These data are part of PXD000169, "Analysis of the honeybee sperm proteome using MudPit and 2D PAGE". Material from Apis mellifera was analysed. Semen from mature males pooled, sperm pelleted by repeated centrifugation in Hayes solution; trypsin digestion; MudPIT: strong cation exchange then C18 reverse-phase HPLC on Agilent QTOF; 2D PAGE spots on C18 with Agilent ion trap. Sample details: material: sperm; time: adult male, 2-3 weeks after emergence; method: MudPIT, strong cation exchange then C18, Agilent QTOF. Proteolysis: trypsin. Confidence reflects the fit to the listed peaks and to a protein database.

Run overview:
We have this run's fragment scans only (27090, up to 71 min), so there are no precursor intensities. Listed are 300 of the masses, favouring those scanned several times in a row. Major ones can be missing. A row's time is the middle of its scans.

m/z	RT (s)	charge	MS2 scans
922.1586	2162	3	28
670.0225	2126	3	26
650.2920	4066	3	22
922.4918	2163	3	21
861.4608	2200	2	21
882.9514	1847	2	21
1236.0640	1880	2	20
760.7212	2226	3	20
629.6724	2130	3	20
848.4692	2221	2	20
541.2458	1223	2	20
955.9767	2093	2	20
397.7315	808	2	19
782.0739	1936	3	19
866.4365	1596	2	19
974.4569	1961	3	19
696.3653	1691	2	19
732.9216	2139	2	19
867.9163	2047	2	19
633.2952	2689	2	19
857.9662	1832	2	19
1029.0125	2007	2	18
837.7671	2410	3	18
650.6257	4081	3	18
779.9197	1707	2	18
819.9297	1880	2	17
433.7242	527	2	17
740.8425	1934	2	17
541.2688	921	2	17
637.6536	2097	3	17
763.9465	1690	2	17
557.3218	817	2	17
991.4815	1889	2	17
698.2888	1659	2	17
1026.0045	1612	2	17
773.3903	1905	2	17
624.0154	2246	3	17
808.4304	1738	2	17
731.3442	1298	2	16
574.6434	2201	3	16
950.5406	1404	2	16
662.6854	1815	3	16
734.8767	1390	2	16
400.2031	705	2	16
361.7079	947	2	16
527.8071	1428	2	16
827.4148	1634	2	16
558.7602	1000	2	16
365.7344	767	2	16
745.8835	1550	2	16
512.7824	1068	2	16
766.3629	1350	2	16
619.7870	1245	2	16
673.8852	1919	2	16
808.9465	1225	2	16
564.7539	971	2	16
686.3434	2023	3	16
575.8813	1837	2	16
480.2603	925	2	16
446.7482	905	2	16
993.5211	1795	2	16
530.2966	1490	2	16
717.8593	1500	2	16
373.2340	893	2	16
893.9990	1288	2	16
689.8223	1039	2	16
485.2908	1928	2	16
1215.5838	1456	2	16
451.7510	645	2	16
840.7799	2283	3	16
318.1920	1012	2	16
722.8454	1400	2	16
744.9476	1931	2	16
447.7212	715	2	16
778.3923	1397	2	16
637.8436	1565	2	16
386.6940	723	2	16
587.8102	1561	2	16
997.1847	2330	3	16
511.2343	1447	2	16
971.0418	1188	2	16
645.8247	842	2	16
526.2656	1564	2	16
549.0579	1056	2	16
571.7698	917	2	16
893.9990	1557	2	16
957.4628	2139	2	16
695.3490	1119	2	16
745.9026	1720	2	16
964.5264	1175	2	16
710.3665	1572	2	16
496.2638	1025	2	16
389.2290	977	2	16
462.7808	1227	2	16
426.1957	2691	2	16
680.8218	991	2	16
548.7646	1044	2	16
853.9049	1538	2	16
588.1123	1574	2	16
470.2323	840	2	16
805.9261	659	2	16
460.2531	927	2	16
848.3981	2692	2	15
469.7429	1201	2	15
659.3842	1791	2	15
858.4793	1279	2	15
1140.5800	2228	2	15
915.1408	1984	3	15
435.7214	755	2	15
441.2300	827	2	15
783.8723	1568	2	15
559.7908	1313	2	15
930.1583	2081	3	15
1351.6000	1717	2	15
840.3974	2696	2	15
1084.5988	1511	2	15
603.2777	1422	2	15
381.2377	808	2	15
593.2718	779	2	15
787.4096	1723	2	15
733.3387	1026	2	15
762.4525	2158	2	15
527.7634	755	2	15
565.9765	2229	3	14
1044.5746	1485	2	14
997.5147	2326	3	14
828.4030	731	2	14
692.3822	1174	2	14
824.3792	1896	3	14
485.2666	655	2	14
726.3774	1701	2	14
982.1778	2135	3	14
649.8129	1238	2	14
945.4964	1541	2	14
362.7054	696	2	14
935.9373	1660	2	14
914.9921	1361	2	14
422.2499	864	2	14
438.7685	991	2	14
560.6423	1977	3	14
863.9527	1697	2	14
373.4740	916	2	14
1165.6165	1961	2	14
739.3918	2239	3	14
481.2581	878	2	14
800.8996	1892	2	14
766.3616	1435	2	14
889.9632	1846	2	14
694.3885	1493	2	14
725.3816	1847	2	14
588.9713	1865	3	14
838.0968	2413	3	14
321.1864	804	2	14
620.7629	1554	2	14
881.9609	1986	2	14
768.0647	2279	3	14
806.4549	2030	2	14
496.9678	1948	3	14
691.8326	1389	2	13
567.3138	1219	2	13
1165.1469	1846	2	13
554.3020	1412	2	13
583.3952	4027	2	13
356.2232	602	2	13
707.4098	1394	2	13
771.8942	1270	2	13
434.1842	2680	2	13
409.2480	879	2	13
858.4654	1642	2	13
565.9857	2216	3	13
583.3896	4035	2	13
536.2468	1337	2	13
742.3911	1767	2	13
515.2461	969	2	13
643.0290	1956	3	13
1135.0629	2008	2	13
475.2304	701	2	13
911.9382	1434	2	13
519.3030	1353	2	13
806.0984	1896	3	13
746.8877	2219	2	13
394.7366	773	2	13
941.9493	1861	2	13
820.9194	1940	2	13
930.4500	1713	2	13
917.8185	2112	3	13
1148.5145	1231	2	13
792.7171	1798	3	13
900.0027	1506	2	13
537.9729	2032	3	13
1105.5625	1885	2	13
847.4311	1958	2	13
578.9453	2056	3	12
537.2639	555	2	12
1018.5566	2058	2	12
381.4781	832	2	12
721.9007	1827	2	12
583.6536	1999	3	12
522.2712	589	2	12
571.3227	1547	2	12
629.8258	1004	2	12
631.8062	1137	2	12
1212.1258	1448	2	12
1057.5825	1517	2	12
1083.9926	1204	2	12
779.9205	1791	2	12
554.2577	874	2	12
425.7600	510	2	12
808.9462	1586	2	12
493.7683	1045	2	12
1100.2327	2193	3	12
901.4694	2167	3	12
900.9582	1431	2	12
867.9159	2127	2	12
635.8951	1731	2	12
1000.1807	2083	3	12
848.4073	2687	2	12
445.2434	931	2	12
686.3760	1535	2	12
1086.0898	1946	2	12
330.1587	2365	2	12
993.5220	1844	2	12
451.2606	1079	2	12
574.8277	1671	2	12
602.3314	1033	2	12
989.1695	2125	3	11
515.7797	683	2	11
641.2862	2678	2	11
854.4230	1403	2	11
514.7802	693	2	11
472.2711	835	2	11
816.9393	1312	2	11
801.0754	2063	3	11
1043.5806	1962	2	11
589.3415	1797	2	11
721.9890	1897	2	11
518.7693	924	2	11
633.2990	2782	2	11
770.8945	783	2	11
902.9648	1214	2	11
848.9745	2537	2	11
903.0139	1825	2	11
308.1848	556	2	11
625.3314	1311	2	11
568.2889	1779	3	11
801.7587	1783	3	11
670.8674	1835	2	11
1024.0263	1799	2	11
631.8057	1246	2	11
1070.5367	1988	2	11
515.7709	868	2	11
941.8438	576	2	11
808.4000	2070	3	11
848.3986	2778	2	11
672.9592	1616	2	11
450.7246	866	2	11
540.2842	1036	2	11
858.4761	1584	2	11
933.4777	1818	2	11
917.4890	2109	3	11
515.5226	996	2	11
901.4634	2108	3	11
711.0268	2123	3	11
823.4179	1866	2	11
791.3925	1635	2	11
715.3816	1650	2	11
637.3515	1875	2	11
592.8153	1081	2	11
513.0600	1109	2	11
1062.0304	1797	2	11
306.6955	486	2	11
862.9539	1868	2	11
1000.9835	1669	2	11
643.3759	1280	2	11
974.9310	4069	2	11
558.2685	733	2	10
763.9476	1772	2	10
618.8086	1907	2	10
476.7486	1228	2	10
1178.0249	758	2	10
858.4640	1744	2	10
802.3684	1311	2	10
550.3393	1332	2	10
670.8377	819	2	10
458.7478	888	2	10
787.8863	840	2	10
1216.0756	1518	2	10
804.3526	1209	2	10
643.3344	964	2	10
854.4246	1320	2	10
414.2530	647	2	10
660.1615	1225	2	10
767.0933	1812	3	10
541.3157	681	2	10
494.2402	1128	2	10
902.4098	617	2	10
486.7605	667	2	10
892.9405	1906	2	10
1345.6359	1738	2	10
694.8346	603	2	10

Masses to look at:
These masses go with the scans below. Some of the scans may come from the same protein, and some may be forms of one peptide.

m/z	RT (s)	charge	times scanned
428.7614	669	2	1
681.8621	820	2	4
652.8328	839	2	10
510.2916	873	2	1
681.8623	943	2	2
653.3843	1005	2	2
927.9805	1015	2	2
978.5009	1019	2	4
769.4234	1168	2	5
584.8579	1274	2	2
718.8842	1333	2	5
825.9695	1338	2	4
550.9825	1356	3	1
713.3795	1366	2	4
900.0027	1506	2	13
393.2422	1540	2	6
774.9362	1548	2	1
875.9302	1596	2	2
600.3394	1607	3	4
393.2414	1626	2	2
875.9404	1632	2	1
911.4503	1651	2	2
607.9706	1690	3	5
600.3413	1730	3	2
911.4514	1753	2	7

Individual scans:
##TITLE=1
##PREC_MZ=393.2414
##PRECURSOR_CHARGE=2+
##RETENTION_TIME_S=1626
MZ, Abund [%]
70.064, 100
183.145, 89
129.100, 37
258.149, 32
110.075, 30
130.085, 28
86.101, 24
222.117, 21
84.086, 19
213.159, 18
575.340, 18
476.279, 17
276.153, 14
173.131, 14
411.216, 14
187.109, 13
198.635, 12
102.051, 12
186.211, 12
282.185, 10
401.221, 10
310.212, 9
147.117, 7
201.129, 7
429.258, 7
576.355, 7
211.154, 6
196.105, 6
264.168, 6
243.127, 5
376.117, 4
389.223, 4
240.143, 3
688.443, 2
Likeliest peptide: PIVSIEK
Conf.: 99%
Source protein: Tubulin alpha chain (LOC724291, A0A7M7MT55)
Peak identities:
- immonium P, 70.064
- y1-H2O, 129.100
- y1-NH3, 130.085
- y1, 147.117
- int(SI-CO), 173.131
- a2, 183.145
- int(VS), 187.109
- int(SI), 201.129
- b2, 211.154
- int(IV), 213.159
- y2-H2O, 258.149
- y2, 276.153
- b3, 310.212
- y4, 476.279
- y5, 575.340
- y6, 688.443

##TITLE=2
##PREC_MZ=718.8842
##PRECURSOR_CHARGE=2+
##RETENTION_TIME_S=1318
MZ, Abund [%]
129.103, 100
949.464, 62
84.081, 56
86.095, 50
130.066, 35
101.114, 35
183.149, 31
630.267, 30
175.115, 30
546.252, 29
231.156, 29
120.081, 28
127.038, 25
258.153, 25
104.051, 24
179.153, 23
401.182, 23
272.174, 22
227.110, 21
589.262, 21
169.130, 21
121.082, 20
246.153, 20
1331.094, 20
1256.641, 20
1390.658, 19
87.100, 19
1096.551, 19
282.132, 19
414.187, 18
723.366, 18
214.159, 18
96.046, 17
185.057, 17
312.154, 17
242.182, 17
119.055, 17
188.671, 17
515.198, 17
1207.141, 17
Likeliest peptide: unassigned

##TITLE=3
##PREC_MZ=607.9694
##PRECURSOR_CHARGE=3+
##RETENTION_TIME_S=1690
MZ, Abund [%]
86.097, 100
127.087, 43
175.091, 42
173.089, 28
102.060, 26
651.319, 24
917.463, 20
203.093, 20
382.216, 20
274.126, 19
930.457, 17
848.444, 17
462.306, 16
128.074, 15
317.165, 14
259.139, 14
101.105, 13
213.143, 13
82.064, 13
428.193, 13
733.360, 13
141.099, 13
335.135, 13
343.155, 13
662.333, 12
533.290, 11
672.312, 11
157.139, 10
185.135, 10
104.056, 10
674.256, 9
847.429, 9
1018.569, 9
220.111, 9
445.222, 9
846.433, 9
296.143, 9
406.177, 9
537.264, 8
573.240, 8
Likeliest peptide: AMAMLANTTAIAEAWTR
Conf.: 90%
Source protein: Tubulin alpha chain (LOC724291, A0A7M7MT55)
Peak identities:
- immonium L/I, 86.097
- immonium M, 104.056
- a2, 175.091
- b2, 203.093
- y2-NH3, 259.139
- b3, 274.126
- y3-NH3, 445.222
- y4, 533.290
- y5, 662.333
- y6, 733.360
- y7, 846.433
- y7 isotope, 847.429
- y8, 917.463
- y9, 1018.569

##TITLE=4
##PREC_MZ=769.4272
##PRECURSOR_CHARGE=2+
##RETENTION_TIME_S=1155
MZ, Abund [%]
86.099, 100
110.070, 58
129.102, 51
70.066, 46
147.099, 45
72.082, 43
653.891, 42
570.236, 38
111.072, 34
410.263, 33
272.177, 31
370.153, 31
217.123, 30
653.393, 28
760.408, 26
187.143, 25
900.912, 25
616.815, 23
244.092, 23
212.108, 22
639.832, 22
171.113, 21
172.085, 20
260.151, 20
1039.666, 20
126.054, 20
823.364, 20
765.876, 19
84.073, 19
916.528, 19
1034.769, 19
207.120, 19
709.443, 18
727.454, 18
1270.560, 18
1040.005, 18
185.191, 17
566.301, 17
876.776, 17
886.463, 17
Likeliest peptide: TMHEAIKPLAWLK
Conf.: 99%
Source protein: THAP domain-containing protein 4 (107964437, A0A7M7IFU5)
Peak identities:
- immonium P, 70.066
- immonium L/I, 86.099
- immonium H, 110.070
- y1-H2O, 129.102
- b3, 370.153
- b5, 570.236
- b11++, 639.832
- y11++, 653.393
- y11++ isotope, 653.891
- y6, 727.454
- prec-H2O++, 760.408
- y9, 1039.666

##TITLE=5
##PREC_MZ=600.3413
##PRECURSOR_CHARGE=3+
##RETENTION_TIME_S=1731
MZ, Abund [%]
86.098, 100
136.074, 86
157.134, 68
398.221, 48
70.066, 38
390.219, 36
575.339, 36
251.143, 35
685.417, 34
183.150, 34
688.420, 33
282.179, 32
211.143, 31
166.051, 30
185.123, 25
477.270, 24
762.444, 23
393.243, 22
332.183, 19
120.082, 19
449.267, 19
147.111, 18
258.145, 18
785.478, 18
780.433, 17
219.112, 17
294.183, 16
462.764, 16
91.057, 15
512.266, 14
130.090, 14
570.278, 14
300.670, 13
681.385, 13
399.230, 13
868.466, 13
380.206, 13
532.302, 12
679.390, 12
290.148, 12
Likeliest peptide: IHFPLATYAPIVSIEK
Conf.: 99%
Source protein: Tubulin alpha chain (LOC724291, A0A7M7MT55)
Peak identities:
- immonium P, 70.066
- immonium L/I, 86.098
- immonium F, 120.082
- y1-NH3, 130.090
- immonium Y, 136.074
- y1, 147.111
- int(PL-CO), 183.150
- int(PL), 211.143
- b2, 251.143
- y2-H2O, 258.145
- int(PLA), 282.179
- b3-H2O, 380.206
- y7++, 393.243
- b3, 398.221
- b3 isotope, 399.230
- b4-H2O, 477.270
- y5, 575.339
- b6, 679.390
- y6, 688.420
- b14++, 762.444
- b7, 780.433
- y7, 785.478

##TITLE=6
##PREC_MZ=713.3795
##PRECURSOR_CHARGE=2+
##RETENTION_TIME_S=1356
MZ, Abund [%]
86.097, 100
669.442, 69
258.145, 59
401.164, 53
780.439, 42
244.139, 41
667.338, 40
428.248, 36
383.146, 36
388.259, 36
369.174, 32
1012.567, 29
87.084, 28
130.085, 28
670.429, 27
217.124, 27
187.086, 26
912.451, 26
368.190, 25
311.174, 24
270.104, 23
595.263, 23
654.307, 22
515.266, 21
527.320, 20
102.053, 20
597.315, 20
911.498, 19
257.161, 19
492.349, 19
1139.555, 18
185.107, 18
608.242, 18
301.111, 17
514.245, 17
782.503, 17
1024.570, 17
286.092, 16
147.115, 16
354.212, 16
Likeliest peptide: GGEGIDDLPAILQK
Conf.: 90%
Source protein: Cilia- and flagella-associated protein 206 (LOC410601, A0A7M7MVE7)
Peak identities:
- immonium L/I, 86.097
- immonium E, 102.053
- y1-NH3, 130.085
- y1, 147.115
- y2-H2O, 257.161
- y2-NH3, 258.145
- b4, 301.111
- y3, 388.259
- int(GIDD), 401.164
- y6, 669.442
- y7, 782.503
- y9, 1012.567

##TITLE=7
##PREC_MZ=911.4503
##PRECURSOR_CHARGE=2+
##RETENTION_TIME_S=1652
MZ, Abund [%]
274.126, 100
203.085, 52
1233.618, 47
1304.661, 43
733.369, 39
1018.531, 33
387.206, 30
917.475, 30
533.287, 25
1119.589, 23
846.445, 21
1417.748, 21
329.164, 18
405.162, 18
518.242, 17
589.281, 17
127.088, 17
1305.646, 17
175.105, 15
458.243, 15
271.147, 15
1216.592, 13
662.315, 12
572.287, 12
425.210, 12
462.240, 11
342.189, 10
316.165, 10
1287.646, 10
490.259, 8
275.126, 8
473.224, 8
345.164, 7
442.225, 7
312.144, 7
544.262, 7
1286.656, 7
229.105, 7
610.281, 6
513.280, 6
Same neutral mass as scan 3, in a different charge state. Shared peaks include scan 3's b3, y4, y6, y7 and y8.
Likeliest peptide: AMAMLANTTAIAEAWTR
Conf.: 99%
Source protein: Tubulin alpha chain (LOC724291, A0A7M7MT55)
Peak identities:
- b2, 203.085
- b3, 274.126
- b3 isotope, 275.126
- int(AML), 316.165
- int(AMLA), 387.206
- b4, 405.162
- y3, 462.240
- b5, 518.242
- y4, 533.287
- b6, 589.281
- y5, 662.315
- y6, 733.369
- y7, 846.445
- y8, 917.475
- y9, 1018.531
- y10, 1119.589
- y11-NH3, 1216.592
- y11, 1233.618
- y12-H2O, 1286.656
- y12-NH3, 1287.646
- y12, 1304.661
- y12 isotope, 1305.646
- y13, 1417.748

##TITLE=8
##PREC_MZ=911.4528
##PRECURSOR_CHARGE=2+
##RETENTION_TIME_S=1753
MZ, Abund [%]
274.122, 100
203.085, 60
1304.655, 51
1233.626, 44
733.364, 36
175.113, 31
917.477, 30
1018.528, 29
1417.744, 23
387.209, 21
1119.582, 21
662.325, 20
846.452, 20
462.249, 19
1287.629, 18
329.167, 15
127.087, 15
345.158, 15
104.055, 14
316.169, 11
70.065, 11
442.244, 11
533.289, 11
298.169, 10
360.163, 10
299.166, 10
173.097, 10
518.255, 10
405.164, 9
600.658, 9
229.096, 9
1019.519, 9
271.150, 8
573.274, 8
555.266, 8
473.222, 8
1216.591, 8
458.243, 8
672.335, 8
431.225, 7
Same neutral mass as scan 3, in a different charge state. Shared peaks include that scan's b3, y4, y5, y6, y7 and y8.
Likeliest peptide: AMAMLANTTAIAEAWTR
Conf.: 99%
Source protein: Tubulin alpha chain (LOC724291, A0A7M7MT55)
Peak identities:
- immonium M, 104.055
- b2, 203.085
- b3, 274.122
- int(AML), 316.169
- int(AMLA), 387.209
- b4, 405.164
- y3, 462.249
- b5, 518.255
- y4, 533.289
- y5, 662.325
- y6, 733.364
- y7, 846.452
- y8, 917.477
- y9, 1018.528
- y9 isotope, 1019.519
- y10, 1119.582
- y11-NH3, 1216.591
- y11, 1233.626
- y12-NH3, 1287.629
- y12, 1304.655
- y13, 1417.744

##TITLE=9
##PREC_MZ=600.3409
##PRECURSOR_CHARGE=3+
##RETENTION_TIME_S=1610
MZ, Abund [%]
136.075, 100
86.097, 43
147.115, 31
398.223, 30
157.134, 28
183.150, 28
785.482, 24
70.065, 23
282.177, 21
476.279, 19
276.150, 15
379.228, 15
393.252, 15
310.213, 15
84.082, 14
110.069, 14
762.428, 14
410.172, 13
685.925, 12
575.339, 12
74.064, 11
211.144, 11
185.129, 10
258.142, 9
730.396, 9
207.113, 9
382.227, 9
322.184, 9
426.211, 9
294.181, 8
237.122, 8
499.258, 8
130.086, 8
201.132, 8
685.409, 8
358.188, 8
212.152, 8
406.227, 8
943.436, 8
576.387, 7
Same precursor as scan 5, but 2 min earlier. The peaks in common include that scan's b3, b14++, y1, y5, y7 and y7++.
Likeliest peptide: IHFPLATYAPIVSIEK
Conf.: 85%
Source protein: Tubulin alpha chain (LOC724291, A0A7M7MT55)
Peak identities:
- immonium P, 70.065
- immonium K-NH3, 84.082
- immonium L/I, 86.097
- immonium H, 110.069
- y1-NH3, 130.086
- immonium Y, 136.075
- y1, 147.115
- int(LA-CO), 157.134
- int(PL-CO), 183.150
- int(LA), 185.129
- int(PL), 211.144
- y2-H2O, 258.142
- y2, 276.150
- int(PIV), 310.213
- y7++, 393.252
- b3, 398.223
- y4, 476.279
- y5, 575.339
- b14++, 762.428
- y7, 785.482

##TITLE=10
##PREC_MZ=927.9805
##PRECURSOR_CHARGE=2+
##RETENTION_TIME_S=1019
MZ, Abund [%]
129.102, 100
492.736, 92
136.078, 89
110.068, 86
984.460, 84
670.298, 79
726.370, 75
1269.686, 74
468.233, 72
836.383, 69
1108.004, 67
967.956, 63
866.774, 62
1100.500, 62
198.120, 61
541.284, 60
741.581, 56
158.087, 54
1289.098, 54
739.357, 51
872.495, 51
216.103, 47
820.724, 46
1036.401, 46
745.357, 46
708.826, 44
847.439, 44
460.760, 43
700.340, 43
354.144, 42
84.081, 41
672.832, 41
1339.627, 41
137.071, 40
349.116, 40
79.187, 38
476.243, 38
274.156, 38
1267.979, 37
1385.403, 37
Likeliest peptide: GTYHQLFHPEQLISGK
Conf.: 40%
Source protein: Tubulin alpha chain (LOC724291, A0A7M7MT55), if the peptide is right
Peak identities:
- immonium K-NH3, 84.081
- immonium H, 110.068
- y1-H2O, 129.102
- immonium Y, 136.078
- b8++, 492.736
- b9++, 541.284
- b6, 700.340
- b12++, 726.370
- b7, 847.439
- b8, 984.460

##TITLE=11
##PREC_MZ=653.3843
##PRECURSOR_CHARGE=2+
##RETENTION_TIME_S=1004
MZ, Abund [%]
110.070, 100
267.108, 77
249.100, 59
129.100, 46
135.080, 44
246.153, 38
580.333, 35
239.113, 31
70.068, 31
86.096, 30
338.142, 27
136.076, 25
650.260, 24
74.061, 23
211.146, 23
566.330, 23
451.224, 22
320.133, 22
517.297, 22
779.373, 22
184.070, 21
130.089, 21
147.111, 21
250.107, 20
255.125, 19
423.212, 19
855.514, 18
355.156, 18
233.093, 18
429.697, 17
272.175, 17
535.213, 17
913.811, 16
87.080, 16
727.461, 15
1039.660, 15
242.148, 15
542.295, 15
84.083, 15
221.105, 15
Against scan 4, this peptide measures about 232.09 Da lighter. Shared peaks include that scan's y6 and y9. Moved by the same mass: that scan's b5 to 338.142 (b3 here).
Likeliest peptide: HEAIKPLAWLK
Conf.: 99%
Source protein: THAP domain-containing protein 4 (107964437, A0A7M7IFU5)
Peak identities:
- immonium P, 70.068
- immonium K-NH3, 84.083
- immonium L/I, 86.096
- immonium H, 110.070
- y1-H2O, 129.100
- y1-NH3, 130.089
- y1, 147.111
- int(PL), 211.146
- a2, 239.113
- b2-H2O, 249.100
- b2-H2O isotope, 250.107
- b2, 267.108
- b3-H2O, 320.133
- b3, 338.142
- b4, 451.224
- y4, 517.297
- b10++, 580.333
- y6, 727.461
- y7, 855.514
- y9, 1039.660

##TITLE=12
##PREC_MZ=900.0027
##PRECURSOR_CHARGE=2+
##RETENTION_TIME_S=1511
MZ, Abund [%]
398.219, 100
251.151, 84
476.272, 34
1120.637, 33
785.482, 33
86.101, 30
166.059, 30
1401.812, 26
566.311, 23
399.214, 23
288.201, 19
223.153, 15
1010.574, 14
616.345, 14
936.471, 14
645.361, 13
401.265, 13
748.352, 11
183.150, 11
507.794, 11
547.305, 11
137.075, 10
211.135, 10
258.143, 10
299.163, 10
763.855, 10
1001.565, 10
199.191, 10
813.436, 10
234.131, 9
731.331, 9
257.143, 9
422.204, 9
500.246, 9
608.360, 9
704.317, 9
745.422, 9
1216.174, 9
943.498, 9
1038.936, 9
Same neutral mass as scan 9, at another charge, but 2 min earlier. Recurring here: scan 9's b3, y4 and y7.
Likeliest peptide: IHFPLATYAPIVSIEK
Conf.: 90%
Source protein: Tubulin alpha chain (LOC724291, A0A7M7MT55)
Peak identities:
- a2, 223.153
- b2, 251.151
- y2-H2O, 258.143
- b3, 398.219
- y4, 476.272
- b10-H2O++, 547.305
- b5, 608.360
- y7, 785.482
- b8, 943.498
- y9-H2O, 1001.565
- y10, 1120.637
- y13, 1401.812

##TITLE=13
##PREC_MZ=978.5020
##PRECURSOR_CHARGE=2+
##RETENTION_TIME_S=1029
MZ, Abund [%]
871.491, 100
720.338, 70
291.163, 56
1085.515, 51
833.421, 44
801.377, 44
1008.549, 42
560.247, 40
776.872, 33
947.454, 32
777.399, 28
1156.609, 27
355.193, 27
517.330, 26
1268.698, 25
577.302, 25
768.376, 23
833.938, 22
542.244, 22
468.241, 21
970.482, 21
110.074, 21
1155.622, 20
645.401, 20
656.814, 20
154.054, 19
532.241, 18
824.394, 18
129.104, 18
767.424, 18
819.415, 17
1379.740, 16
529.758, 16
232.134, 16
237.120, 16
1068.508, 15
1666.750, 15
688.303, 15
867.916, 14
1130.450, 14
Likeliest peptide: TGTYHQLFHPEQLISGK
Conf.: 99%
Source protein: Tubulin alpha chain (LOC724291, A0A7M7MT55)
Peak identities:
- y1-H2O, 129.104
- a3, 232.134
- y3, 291.163
- int(PEQL), 468.241
- y5, 517.330
- b5-H2O, 542.244
- b5, 560.247
- y6, 645.401
- b6, 688.303
- b12++, 720.338
- y13++, 767.424
- b13-NH3++, 768.376
- b13++, 776.872
- b7, 801.377
- b14-H2O++, 824.394
- b14++, 833.421
- b15-H2O++, 867.916
- y8, 871.491
- y9, 1008.549
- b9-NH3, 1068.508
- b9, 1085.515
- y10, 1155.622
- y10 isotope, 1156.609
- y11, 1268.698
- y12-NH3, 1379.740

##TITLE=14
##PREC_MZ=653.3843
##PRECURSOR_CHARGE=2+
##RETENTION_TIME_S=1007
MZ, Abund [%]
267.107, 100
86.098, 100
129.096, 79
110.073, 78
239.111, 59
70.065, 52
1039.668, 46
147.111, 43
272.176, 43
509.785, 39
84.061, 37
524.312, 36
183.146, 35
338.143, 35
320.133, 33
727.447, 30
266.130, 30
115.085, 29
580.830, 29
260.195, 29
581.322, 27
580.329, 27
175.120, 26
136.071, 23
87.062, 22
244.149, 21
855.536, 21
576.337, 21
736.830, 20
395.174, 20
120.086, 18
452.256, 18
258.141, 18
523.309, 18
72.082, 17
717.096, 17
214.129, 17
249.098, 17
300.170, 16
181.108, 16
Same precursor as scan 11 and at about the same time. Shared peaks include scan 11's b2, b3, b10++, y1 and y6.
Likeliest peptide: HEAIKPLAWLK
Conf.: 99%
Source protein: THAP domain-containing protein 4 (107964437, A0A7M7IFU5)
Peak identities:
- immonium P, 70.065
- y1, 147.111
- a2, 239.111
- b2-H2O, 249.098
- y2, 260.195
- b2, 267.107
- int(WL-CO), 272.176
- int(WL), 300.170
- b3-H2O, 320.133
- b3, 338.143
- y10-NH3++, 576.337
- b10++, 580.329
- b10++ isotope, 580.830
- b10++ 2nd isotope, 581.322
- y6, 727.447
- y7, 855.536

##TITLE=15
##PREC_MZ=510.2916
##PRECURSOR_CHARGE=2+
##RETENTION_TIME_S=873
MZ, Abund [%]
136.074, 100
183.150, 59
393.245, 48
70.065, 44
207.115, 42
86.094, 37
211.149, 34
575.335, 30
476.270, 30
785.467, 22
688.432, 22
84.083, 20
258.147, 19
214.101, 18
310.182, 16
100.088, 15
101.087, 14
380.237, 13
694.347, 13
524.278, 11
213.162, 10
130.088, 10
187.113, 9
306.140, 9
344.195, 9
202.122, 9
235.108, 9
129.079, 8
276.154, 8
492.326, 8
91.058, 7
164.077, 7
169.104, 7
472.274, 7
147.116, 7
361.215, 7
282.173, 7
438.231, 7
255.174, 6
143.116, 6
Relative to scan 1, the neutral mass is about 234.10 Da heavier. Shared peaks include that scan's y1, y2, y4, y5 and y6.
Likeliest peptide: YAPIVSIEK
Conf.: 99%
Source protein: Tubulin alpha chain (LOC724291, A0A7M7MT55)
Peak identities:
- immonium P, 70.065
- immonium K-NH3, 84.083
- immonium L/I, 86.094
- y1-NH3, 130.088
- immonium Y, 136.074
- y1, 147.116
- a2, 207.115
- int(IV), 213.162
- b2, 235.108
- y2-H2O, 258.147
- y2, 276.154
- y7++, 393.245
- y4, 476.270
- y5, 575.335
- y6, 688.432
- y7, 785.467

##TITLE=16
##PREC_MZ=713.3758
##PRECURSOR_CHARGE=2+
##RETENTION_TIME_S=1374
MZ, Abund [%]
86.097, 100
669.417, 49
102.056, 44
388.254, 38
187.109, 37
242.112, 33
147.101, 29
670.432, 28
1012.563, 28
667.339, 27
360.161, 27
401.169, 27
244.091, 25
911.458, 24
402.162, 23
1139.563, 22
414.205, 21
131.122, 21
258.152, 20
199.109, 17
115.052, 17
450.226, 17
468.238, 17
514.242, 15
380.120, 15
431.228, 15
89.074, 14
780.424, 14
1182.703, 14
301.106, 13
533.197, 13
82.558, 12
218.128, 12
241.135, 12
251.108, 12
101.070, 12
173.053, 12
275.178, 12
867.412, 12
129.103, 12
The same precursor as scan 6 and at about the same time. Recurring here: that scan's b4, y3 and y9.
Likeliest peptide: GGEGIDDLPAILQK
Conf.: 85%
Source protein: Cilia- and flagella-associated protein 206 (LOC410601, A0A7M7MVE7)
Peak identities:
- immonium L/I, 86.097
- immonium Q, 101.070
- immonium E, 102.056
- b2, 115.052
- y1-H2O, 129.103
- b3, 244.091
- y2-NH3, 258.152
- y2, 275.178
- b4, 301.106
- y3, 388.254
- int(GIDD), 401.169
- b5, 414.205
- y6, 669.417
- y9, 1012.563
- y11, 1182.703

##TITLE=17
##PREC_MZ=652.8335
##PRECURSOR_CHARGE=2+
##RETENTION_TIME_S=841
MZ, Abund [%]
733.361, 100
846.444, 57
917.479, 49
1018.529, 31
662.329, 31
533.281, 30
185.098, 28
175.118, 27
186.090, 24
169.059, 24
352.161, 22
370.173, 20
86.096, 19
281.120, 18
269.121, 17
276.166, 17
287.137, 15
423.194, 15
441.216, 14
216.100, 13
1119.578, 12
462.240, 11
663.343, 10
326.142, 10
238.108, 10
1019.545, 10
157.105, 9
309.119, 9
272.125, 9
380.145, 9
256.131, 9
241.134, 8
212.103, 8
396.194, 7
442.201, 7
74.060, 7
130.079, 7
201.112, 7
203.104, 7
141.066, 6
Compared with scan 7, this peptide measures about 517.23 Da lighter. Shared peaks include scan 7's y3, y4, y5, y6, y7, y8, y9 and y10.
Likeliest peptide: ANTTAIAEAWTR
Conf.: 99%
Source protein: Tubulin alpha chain (LOC724291, A0A7M7MT55)
Peak identities:
- immonium T, 74.060
- immonium L/I, 86.096
- y1-H2O, 157.105
- b2-NH3, 169.059
- y1, 175.118
- b2, 186.090
- int(TT), 203.104
- int(NT), 216.100
- b3-H2O, 269.121
- int(AEA), 272.125
- y2, 276.166
- b3, 287.137
- b4-H2O, 370.173
- y3, 462.240
- y4, 533.281
- y5, 662.329
- y5 isotope, 663.343
- y6, 733.361
- y7, 846.444
- y8, 917.479
- y9, 1018.529
- y9 isotope, 1019.545
- y10, 1119.578

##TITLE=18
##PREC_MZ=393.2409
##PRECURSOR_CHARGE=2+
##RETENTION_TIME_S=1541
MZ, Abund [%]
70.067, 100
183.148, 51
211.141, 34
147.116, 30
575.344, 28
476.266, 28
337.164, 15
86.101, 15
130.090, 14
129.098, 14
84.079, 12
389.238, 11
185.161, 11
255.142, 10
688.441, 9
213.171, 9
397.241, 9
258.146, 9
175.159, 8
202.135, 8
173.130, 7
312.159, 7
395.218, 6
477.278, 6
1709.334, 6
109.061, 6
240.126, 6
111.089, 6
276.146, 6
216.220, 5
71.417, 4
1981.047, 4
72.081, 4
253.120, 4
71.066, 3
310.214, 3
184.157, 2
The same precursor as scan 1. The peaks in common include scan 1's b3, y1, y2, y5 and y6.
Likeliest peptide: PIVSIEK
Conf.: 99%
Source protein: Tubulin alpha chain (LOC724291, A0A7M7MT55)
Peak identities:
- immonium P, 70.067
- immonium V, 72.081
- immonium K-NH3, 84.079
- y1-NH3, 130.090
- y1, 147.116
- a2, 183.148
- b2, 211.141
- y2-H2O, 258.146
- y2, 276.146
- b3, 310.214
- y3, 389.238
- b4, 397.241
- y4, 476.266
- y4 isotope, 477.278
- y5, 575.344
- y6, 688.441

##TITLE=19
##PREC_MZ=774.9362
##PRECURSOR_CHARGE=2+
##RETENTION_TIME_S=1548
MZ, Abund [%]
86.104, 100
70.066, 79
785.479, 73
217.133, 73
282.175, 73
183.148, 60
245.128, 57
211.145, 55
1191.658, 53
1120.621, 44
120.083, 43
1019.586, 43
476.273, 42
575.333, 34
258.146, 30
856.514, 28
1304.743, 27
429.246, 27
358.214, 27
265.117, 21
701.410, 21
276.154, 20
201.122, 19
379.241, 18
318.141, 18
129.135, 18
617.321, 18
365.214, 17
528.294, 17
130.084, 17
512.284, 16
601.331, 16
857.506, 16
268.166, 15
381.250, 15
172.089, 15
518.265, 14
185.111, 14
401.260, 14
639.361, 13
Against scan 12, the neutral mass is about 250.13 Da lighter. Recurring here: that scan's y4, y7 and y10.
Likeliest peptide: FPLATYAPIVSIEK
Conf.: 99%
Source protein: Tubulin alpha chain (LOC724291, A0A7M7MT55)
Peak identities:
- immonium P, 70.066
- immonium F, 120.083
- y1-NH3, 130.084
- int(PL-CO), 183.148
- int(SI), 201.122
- int(PL), 211.145
- a2, 217.133
- b2, 245.128
- y2-H2O, 258.146
- int(TY), 265.117
- y2, 276.154
- b3, 358.214
- int(APIV), 381.250
- a4, 401.260
- b4, 429.246
- y4, 476.273
- b5-H2O, 512.284
- y5, 575.333
- int(PLATYA), 617.321
- y13++, 701.410
- y7, 785.479
- y8, 856.514
- y8 isotope, 857.506
- y9, 1019.586
- y10, 1120.621
- y11, 1191.658
- y12, 1304.743

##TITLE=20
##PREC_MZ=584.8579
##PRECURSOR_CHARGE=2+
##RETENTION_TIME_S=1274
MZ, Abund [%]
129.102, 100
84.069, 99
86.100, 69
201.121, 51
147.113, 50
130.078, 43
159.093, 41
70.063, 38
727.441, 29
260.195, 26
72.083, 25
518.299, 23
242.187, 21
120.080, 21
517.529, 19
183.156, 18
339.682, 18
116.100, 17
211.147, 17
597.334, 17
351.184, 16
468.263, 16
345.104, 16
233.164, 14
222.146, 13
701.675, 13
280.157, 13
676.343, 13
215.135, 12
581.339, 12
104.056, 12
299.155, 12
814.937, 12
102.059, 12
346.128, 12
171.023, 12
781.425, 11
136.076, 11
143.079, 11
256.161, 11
Relative to scan 14, this peptide measures about 137.05 Da lighter. Recurring here: scan 14's y1, y2 and y6.
Likeliest peptide: EAIKPLAWLK
Conf.: 80%
Source protein: THAP domain-containing protein 4 (107964437, A0A7M7IFU5), if the peptide is right
Peak identities:
- immonium P, 70.063
- a1, 102.059
- y1-H2O, 129.102
- y1, 147.113
- immonium W, 159.093
- y2-H2O, 242.187
- y2, 260.195
- y6, 727.441

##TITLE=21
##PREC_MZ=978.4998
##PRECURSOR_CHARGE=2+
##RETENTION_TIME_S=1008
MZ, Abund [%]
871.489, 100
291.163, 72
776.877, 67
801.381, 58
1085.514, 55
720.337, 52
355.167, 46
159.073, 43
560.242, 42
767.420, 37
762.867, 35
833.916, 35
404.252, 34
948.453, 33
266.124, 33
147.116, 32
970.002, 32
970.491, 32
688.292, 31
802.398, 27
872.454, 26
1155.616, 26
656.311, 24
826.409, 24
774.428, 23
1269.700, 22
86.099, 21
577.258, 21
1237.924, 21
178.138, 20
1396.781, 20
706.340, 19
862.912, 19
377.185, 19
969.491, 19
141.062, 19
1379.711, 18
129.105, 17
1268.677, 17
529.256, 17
Same precursor as scan 13 and at about the same time. The peaks in common include that scan's b9, b12++, b13++, y3, y8, y10, y11 and y13++.
Likeliest peptide: TGTYHQLFHPEQLISGK
Conf.: 99%
Source protein: Tubulin alpha chain (LOC724291, A0A7M7MT55)
Peak identities:
- immonium L/I, 86.099
- y1-H2O, 129.105
- b2-H2O, 141.062
- y1, 147.116
- b2, 159.073
- int(HQ), 266.124
- y3, 291.163
- y4, 404.252
- b5, 560.242
- b11++, 656.311
- b6, 688.292
- b12++, 720.337
- y13++, 767.420
- y7, 774.428
- b13++, 776.877
- b7, 801.381
- b7 isotope, 802.398
- y8, 871.489
- b8, 948.453
- prec-H2O++, 969.491
- prec-NH3++, 970.002
- prec-NH3++ isotope, 970.491
- b9, 1085.514
- y10, 1155.616
- y11, 1268.677
- y11 isotope, 1269.700
- y12-NH3, 1379.711
- y12, 1396.781

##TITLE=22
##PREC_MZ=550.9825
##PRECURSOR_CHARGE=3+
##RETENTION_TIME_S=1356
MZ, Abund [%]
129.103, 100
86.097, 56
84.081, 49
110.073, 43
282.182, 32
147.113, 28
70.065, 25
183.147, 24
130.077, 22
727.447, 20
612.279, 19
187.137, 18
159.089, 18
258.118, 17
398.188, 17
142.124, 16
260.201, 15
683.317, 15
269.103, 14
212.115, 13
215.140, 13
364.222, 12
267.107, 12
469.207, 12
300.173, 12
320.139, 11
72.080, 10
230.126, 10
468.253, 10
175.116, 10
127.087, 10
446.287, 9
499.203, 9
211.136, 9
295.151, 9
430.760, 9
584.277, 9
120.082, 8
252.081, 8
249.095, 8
Against scan 11, the neutral mass is about 345.17 Da heavier. Recurring here: scan 11's y1 and y6. Shifted by that mass: that scan's b2 to 612.279 (b5 here), b3 to 683.317 (b6 here).
Likeliest peptide: LTMHEAIKPLAWLK
Conf.: 99%
Source protein: THAP domain-containing protein 4 (107964437, A0A7M7IFU5)
Peak identities:
- immonium P, 70.065
- immonium K-NH3, 84.081
- immonium L/I, 86.097
- immonium H, 110.073
- y1-H2O, 129.103
- y1, 147.113
- immonium W, 159.089
- a2, 187.137
- b2, 215.140
- y2, 260.201
- int(PLA), 282.182
- y6++, 364.222
- y3, 446.287
- int(TMHE), 499.203
- b5, 612.279
- b6, 683.317
- y6, 727.447

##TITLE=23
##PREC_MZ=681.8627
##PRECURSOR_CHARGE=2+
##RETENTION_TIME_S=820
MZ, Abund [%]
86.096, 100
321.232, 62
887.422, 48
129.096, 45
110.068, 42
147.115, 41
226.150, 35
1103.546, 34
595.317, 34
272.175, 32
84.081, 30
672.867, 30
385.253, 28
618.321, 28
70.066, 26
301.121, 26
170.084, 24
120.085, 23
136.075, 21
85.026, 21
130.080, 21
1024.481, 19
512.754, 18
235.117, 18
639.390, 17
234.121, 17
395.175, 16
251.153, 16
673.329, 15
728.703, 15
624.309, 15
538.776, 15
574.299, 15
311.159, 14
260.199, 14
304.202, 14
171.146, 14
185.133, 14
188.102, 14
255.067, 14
Likeliest peptide: KPLHYEMGFLK
Conf.: 99%
Source protein: THAP domain-containing protein 4 (107964437, A0A7M7IFU5)
Peak identities:
- immonium P, 70.066
- immonium K-NH3, 84.081
- immonium L/I, 86.096
- immonium Y, 136.075
- y1, 147.115
- b2, 226.150
- int(LH), 251.153
- y2, 260.199
- b3-H2O, 321.232
- y8++, 512.754
- y5, 595.317
- prec-H2O++, 672.867
- prec-NH3++, 673.329
- y7, 887.422
- y8, 1024.481
- b9, 1103.546

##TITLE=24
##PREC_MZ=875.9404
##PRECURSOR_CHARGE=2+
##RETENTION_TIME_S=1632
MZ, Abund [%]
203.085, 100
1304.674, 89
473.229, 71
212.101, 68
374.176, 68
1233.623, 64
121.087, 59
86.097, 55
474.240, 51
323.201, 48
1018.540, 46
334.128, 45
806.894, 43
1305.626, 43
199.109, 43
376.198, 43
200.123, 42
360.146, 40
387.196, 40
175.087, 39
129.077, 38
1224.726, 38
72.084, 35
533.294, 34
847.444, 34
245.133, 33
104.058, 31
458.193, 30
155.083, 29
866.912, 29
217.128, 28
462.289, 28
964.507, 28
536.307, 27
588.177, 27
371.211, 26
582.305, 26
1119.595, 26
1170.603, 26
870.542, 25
Compared with scan 7, the neutral mass is about 71.02 Da lighter. The peaks in common include that scan's y4, y10, y11 and y12.
Likeliest peptide: MAMLANTTAIAEAWTR
Conf.: 90%
Source protein: Tubulin alpha chain (LOC724291, A0A7M7MT55)
Peak identities:
- immonium L/I, 86.097
- a2, 175.087
- b2, 203.085
- b3, 334.128
- y4, 533.294
- prec-H2O++, 866.912
- b10, 1018.540
- y10, 1119.595
- y11, 1233.623
- y12, 1304.674

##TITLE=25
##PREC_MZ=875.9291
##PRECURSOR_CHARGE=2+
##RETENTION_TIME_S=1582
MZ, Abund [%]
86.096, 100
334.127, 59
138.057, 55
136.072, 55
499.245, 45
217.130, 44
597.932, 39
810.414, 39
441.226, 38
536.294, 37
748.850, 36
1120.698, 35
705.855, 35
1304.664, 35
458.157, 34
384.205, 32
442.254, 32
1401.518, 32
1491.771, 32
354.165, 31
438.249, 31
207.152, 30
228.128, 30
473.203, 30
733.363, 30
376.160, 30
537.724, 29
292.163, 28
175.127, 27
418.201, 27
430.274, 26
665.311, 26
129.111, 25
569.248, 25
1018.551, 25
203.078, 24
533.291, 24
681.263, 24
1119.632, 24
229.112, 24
The same precursor as scan 24. Recurring here: scan 24's b2, b3, y4 and y12.
Likeliest peptide: MAMLANTTAIAEAWTR
Conf.: 85%
Source protein: Tubulin alpha chain (LOC724291, A0A7M7MT55)
Peak identities:
- immonium L/I, 86.096
- immonium R, 129.111
- b2, 203.078
- b3, 334.127
- y4, 533.291
- b7, 733.363
- y15++, 810.414
- y9, 1018.551
- y12, 1304.664

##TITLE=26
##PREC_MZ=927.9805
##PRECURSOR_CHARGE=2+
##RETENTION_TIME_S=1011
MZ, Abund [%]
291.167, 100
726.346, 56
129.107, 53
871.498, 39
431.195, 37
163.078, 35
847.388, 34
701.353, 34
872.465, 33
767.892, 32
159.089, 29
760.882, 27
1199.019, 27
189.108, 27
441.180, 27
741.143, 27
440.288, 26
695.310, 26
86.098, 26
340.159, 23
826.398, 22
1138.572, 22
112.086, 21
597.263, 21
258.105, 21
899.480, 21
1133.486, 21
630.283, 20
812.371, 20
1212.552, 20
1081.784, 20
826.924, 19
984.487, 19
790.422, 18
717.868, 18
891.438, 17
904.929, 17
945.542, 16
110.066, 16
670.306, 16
Relative to scan 21, this peptide measures about 101.04 Da lighter. The peaks in common include that scan's y3 and y8. Shifted by that mass, divided by the ion's charge: scan 21's b9 to 984.487 (b8 here), b13++ to 726.346 (b12++ here).
Likeliest peptide: GTYHQLFHPEQLISGK
Conf.: 60%
Source protein: Tubulin alpha chain (LOC724291, A0A7M7MT55), if the peptide is right
Peak identities:
- immonium L/I, 86.098
- y3, 291.167
- b4-H2O, 441.180
- b10-NH3++, 597.263
- b12-NH3++, 717.868
- b12++, 726.346
- b14++, 826.398
- b7, 847.388
- y8, 871.498
- y15++, 899.480
- b8, 984.487
- y10-NH3, 1138.572

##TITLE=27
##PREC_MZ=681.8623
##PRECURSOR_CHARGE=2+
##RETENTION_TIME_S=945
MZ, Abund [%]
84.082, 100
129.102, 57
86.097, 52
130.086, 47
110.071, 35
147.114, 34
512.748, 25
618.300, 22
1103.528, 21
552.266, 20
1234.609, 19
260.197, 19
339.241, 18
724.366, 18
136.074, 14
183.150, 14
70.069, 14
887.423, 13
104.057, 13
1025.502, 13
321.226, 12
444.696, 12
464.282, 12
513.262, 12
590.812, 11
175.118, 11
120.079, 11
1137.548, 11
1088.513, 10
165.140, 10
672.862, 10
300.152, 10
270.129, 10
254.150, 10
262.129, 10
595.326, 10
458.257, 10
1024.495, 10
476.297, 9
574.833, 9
Same precursor as scan 23, but 2 min later. Recurring here: scan 23's b9, y1, y2, y5, y7, y8 and y8++.
Likeliest peptide: KPLHYEMGFLK
Conf.: 99%
Source protein: THAP domain-containing protein 4 (107964437, A0A7M7IFU5)
Peak identities:
- immonium K-NH3, 84.082
- immonium L/I, 86.097
- immonium H, 110.071
- immonium F, 120.079
- y1-H2O, 129.102
- y1-NH3, 130.086
- immonium Y, 136.074
- y1, 147.114
- y2, 260.197
- b3-H2O, 321.226
- b3, 339.241
- y4, 464.282
- b4, 476.297
- y8++, 512.748
- b9++, 552.266
- y5, 595.326
- prec-H2O++, 672.862
- y6, 724.366
- y7, 887.423
- y8, 1024.495
- b9, 1103.528
- y9, 1137.548
- y10, 1234.609

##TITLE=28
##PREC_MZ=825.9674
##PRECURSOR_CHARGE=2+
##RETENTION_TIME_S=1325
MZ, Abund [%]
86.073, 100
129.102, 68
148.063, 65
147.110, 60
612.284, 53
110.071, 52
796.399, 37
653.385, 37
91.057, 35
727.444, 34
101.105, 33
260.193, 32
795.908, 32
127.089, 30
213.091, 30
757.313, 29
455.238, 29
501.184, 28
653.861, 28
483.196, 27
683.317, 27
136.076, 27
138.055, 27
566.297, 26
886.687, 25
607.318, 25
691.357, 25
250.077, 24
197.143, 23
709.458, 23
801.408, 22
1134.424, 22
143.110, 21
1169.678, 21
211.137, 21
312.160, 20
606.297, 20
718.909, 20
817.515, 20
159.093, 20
The same neutral mass as scan 22, at another charge. Shared peaks include that scan's b5, b6, y1 and y6.
Likeliest peptide: LTMHEAIKPLAWLK
Conf.: 99%
Source protein: THAP domain-containing protein 4 (107964437, A0A7M7IFU5)
Peak identities:
- immonium K, 101.105
- immonium H, 110.071
- y1-H2O, 129.102
- y1, 147.110
- immonium W, 159.093
- y2, 260.193
- b5, 612.284
- y11++, 653.385
- b6, 683.317
- y12++, 718.909
- y6, 727.444
- b7, 796.399

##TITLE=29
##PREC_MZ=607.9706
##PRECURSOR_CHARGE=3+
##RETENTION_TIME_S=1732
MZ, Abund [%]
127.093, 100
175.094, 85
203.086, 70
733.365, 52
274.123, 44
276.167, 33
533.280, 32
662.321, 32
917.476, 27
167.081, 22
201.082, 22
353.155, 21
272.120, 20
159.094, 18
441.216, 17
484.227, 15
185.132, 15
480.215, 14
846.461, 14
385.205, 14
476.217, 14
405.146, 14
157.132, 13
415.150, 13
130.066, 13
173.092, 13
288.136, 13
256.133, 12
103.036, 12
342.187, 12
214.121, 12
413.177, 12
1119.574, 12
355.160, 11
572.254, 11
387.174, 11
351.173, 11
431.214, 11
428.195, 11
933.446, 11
The same neutral mass as scan 8, in a different charge state and at about the same time. Recurring here: that scan's b2, b3, y4, y5, y6, y7, y8 and y10.
Likeliest peptide: AMAMLANTTAIAEAWTR
Conf.: 99%
Source protein: Tubulin alpha chain (LOC724291, A0A7M7MT55)
Peak identities:
- immonium W, 159.094
- int(TA), 173.092
- a2, 175.094
- int(AE), 201.082
- b2, 203.086
- int(AEA), 272.120
- b3, 274.123
- y2, 276.167
- int(WT), 288.136
- int(AIAE), 385.205
- y4, 533.280
- y5, 662.321
- y6, 733.365
- y7, 846.461
- y8, 917.476
- y10, 1119.574

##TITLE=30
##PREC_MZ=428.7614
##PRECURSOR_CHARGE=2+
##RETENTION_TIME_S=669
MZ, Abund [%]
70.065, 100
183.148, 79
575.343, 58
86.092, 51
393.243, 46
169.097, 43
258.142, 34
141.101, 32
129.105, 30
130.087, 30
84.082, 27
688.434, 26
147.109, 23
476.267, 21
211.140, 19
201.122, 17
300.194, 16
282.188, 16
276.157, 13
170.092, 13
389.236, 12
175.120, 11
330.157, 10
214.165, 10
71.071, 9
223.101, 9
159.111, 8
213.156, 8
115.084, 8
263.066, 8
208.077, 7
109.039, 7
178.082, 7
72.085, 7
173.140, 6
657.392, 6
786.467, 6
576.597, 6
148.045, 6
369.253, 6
Compared with scan 1, this peptide measures about 71.04 Da heavier. Recurring here: scan 1's y2, y5 and y6. Shifted by that mass: that scan's b2 to 282.188 (b3 here).
Likeliest peptide: APIVSIEK
Conf.: 99%
Source protein: Tubulin alpha chain (LOC724291, A0A7M7MT55)
Peak identities:
- immonium P, 70.065
- immonium P isotope, 71.071
- immonium K-NH3, 84.082
- y1-H2O, 129.105
- y1-NH3, 130.087
- a2, 141.101
- y1, 147.109
- b2, 169.097
- int(SI), 201.122
- int(IV), 213.156
- y2-H2O, 258.142
- y2, 276.157
- b3, 282.188
- int(IVS), 300.194
- y3, 389.236
- y7++, 393.243
- y4, 476.267
- y5, 575.343
- y6, 688.434

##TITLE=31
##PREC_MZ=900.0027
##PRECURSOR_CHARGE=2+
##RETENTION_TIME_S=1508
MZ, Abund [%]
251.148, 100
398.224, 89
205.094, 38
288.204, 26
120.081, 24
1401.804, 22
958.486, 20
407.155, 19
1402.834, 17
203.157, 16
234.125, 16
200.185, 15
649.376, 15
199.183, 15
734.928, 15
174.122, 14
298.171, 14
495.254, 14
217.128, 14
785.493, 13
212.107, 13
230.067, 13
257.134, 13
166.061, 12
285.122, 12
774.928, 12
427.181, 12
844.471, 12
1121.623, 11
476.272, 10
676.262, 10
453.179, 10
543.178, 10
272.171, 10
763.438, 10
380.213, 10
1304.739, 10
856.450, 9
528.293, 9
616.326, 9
The same precursor as scan 12 and at about the same time. Recurring here: that scan's b2, b3, y4, y7 and y13.
Likeliest peptide: IHFPLATYAPIVSIEK
Conf.: 90%
Source protein: Tubulin alpha chain (LOC724291, A0A7M7MT55)
Peak identities:
- immonium F, 120.081
- b2, 251.148
- b3-H2O, 380.213
- b3, 398.224
- y4, 476.272
- b4, 495.254
- y14++, 774.928
- y7, 785.493
- y12, 1304.739
- y13, 1401.804

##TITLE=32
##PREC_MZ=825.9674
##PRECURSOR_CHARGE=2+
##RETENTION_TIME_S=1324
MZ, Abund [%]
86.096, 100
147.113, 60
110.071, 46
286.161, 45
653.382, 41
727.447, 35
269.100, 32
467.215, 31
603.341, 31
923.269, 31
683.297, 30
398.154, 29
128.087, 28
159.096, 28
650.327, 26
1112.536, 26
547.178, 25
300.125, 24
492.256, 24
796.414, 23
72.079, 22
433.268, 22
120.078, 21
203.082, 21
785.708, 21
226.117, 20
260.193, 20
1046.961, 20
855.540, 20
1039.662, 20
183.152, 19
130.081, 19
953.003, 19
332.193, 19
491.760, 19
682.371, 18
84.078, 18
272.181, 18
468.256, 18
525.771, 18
The same precursor as scan 28 and at about the same time. Recurring here: scan 28's b7, y1, y2, y6 and y11++.
Likeliest peptide: LTMHEAIKPLAWLK
Conf.: 99%
Source protein: THAP domain-containing protein 4 (107964437, A0A7M7IFU5)
Peak identities:
- immonium K-NH3, 84.078
- immonium L/I, 86.096
- immonium H, 110.071
- y1-NH3, 130.081
- y1, 147.113
- y2, 260.193
- int(MH), 269.100
- int(MHE), 398.154
- int(PLAW), 468.256
- b11++, 603.341
- y11++, 653.382
- b6, 683.297
- y6, 727.447
- b7, 796.414
- y7, 855.540
- y9, 1039.662

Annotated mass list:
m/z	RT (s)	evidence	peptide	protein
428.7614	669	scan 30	APIVSIEK	Tubulin alpha chain (A0A7M7MT55)
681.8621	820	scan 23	KPLHYEMGFLK	THAP domain-containing protein 4 (A0A7M7IFU5)
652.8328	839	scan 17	ANTTAIAEAWTR	Tubulin alpha chain (A0A7M7MT55)
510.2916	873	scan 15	YAPIVSIEK	Tubulin alpha chain (A0A7M7MT55)
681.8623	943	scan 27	KPLHYEMGFLK	THAP domain-containing protein 4 (A0A7M7IFU5)
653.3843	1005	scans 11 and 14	HEAIKPLAWLK	THAP domain-containing protein 4 (A0A7M7IFU5)
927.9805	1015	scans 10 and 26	GTYHQLFHPEQLISGK (uncertain)	Tubulin alpha chain (A0A7M7MT55), if the peptide is right
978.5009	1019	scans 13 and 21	TGTYHQLFHPEQLISGK	Tubulin alpha chain (A0A7M7MT55)
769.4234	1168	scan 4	TMHEAIKPLAWLK	THAP domain-containing protein 4 (A0A7M7IFU5)
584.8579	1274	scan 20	EAIKPLAWLK (uncertain)	THAP domain-containing protein 4 (A0A7M7IFU5), if the peptide is right
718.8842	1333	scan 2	unknown	-
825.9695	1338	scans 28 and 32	LTMHEAIKPLAWLK	THAP domain-containing protein 4 (A0A7M7IFU5)
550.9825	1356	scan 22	LTMHEAIKPLAWLK	THAP domain-containing protein 4 (A0A7M7IFU5)
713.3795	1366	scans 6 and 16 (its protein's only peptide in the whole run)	GGEGIDDLPAILQK	Cilia- and flagella-associated protein 206 (A0A7M7MVE7) (rests on one peptide)
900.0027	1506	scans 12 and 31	IHFPLATYAPIVSIEK	Tubulin alpha chain (A0A7M7MT55)
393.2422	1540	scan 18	PIVSIEK	Tubulin alpha chain (A0A7M7MT55)
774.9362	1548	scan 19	FPLATYAPIVSIEK	Tubulin alpha chain (A0A7M7MT55)
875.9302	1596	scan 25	MAMLANTTAIAEAWTR	Tubulin alpha chain (A0A7M7MT55)
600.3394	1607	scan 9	IHFPLATYAPIVSIEK	Tubulin alpha chain (A0A7M7MT55)
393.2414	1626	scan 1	PIVSIEK	Tubulin alpha chain (A0A7M7MT55)
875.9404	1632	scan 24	MAMLANTTAIAEAWTR	Tubulin alpha chain (A0A7M7MT55)
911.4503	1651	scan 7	AMAMLANTTAIAEAWTR	Tubulin alpha chain (A0A7M7MT55)
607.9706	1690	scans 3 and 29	AMAMLANTTAIAEAWTR	Tubulin alpha chain (A0A7M7MT55)
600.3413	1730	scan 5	IHFPLATYAPIVSIEK	Tubulin alpha chain (A0A7M7MT55)
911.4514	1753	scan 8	AMAMLANTTAIAEAWTR	Tubulin alpha chain (A0A7M7MT55)

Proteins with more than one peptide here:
- Scans 1, 3, 5, 7, 8, 9, 12, 13, 15, 17, 18, 19, 21, 24, 25, 29, 30 and 31: 9 peptides of Tubulin alpha chain (LOC724291, A0A7M7MT55). These scans cover residues 63-79, 248-263 and 357-373 of its 432 residues. Scans 10 and 26 may belong here too.
- Scans 4, 11, 14, 22, 23, 27, 28 and 32: 4 peptides of THAP domain-containing protein 4 (107964437, A0A7M7IFU5). These scans cover residues 4-17 and 67-77 of its 169 residues. Scan 20 may belong here too.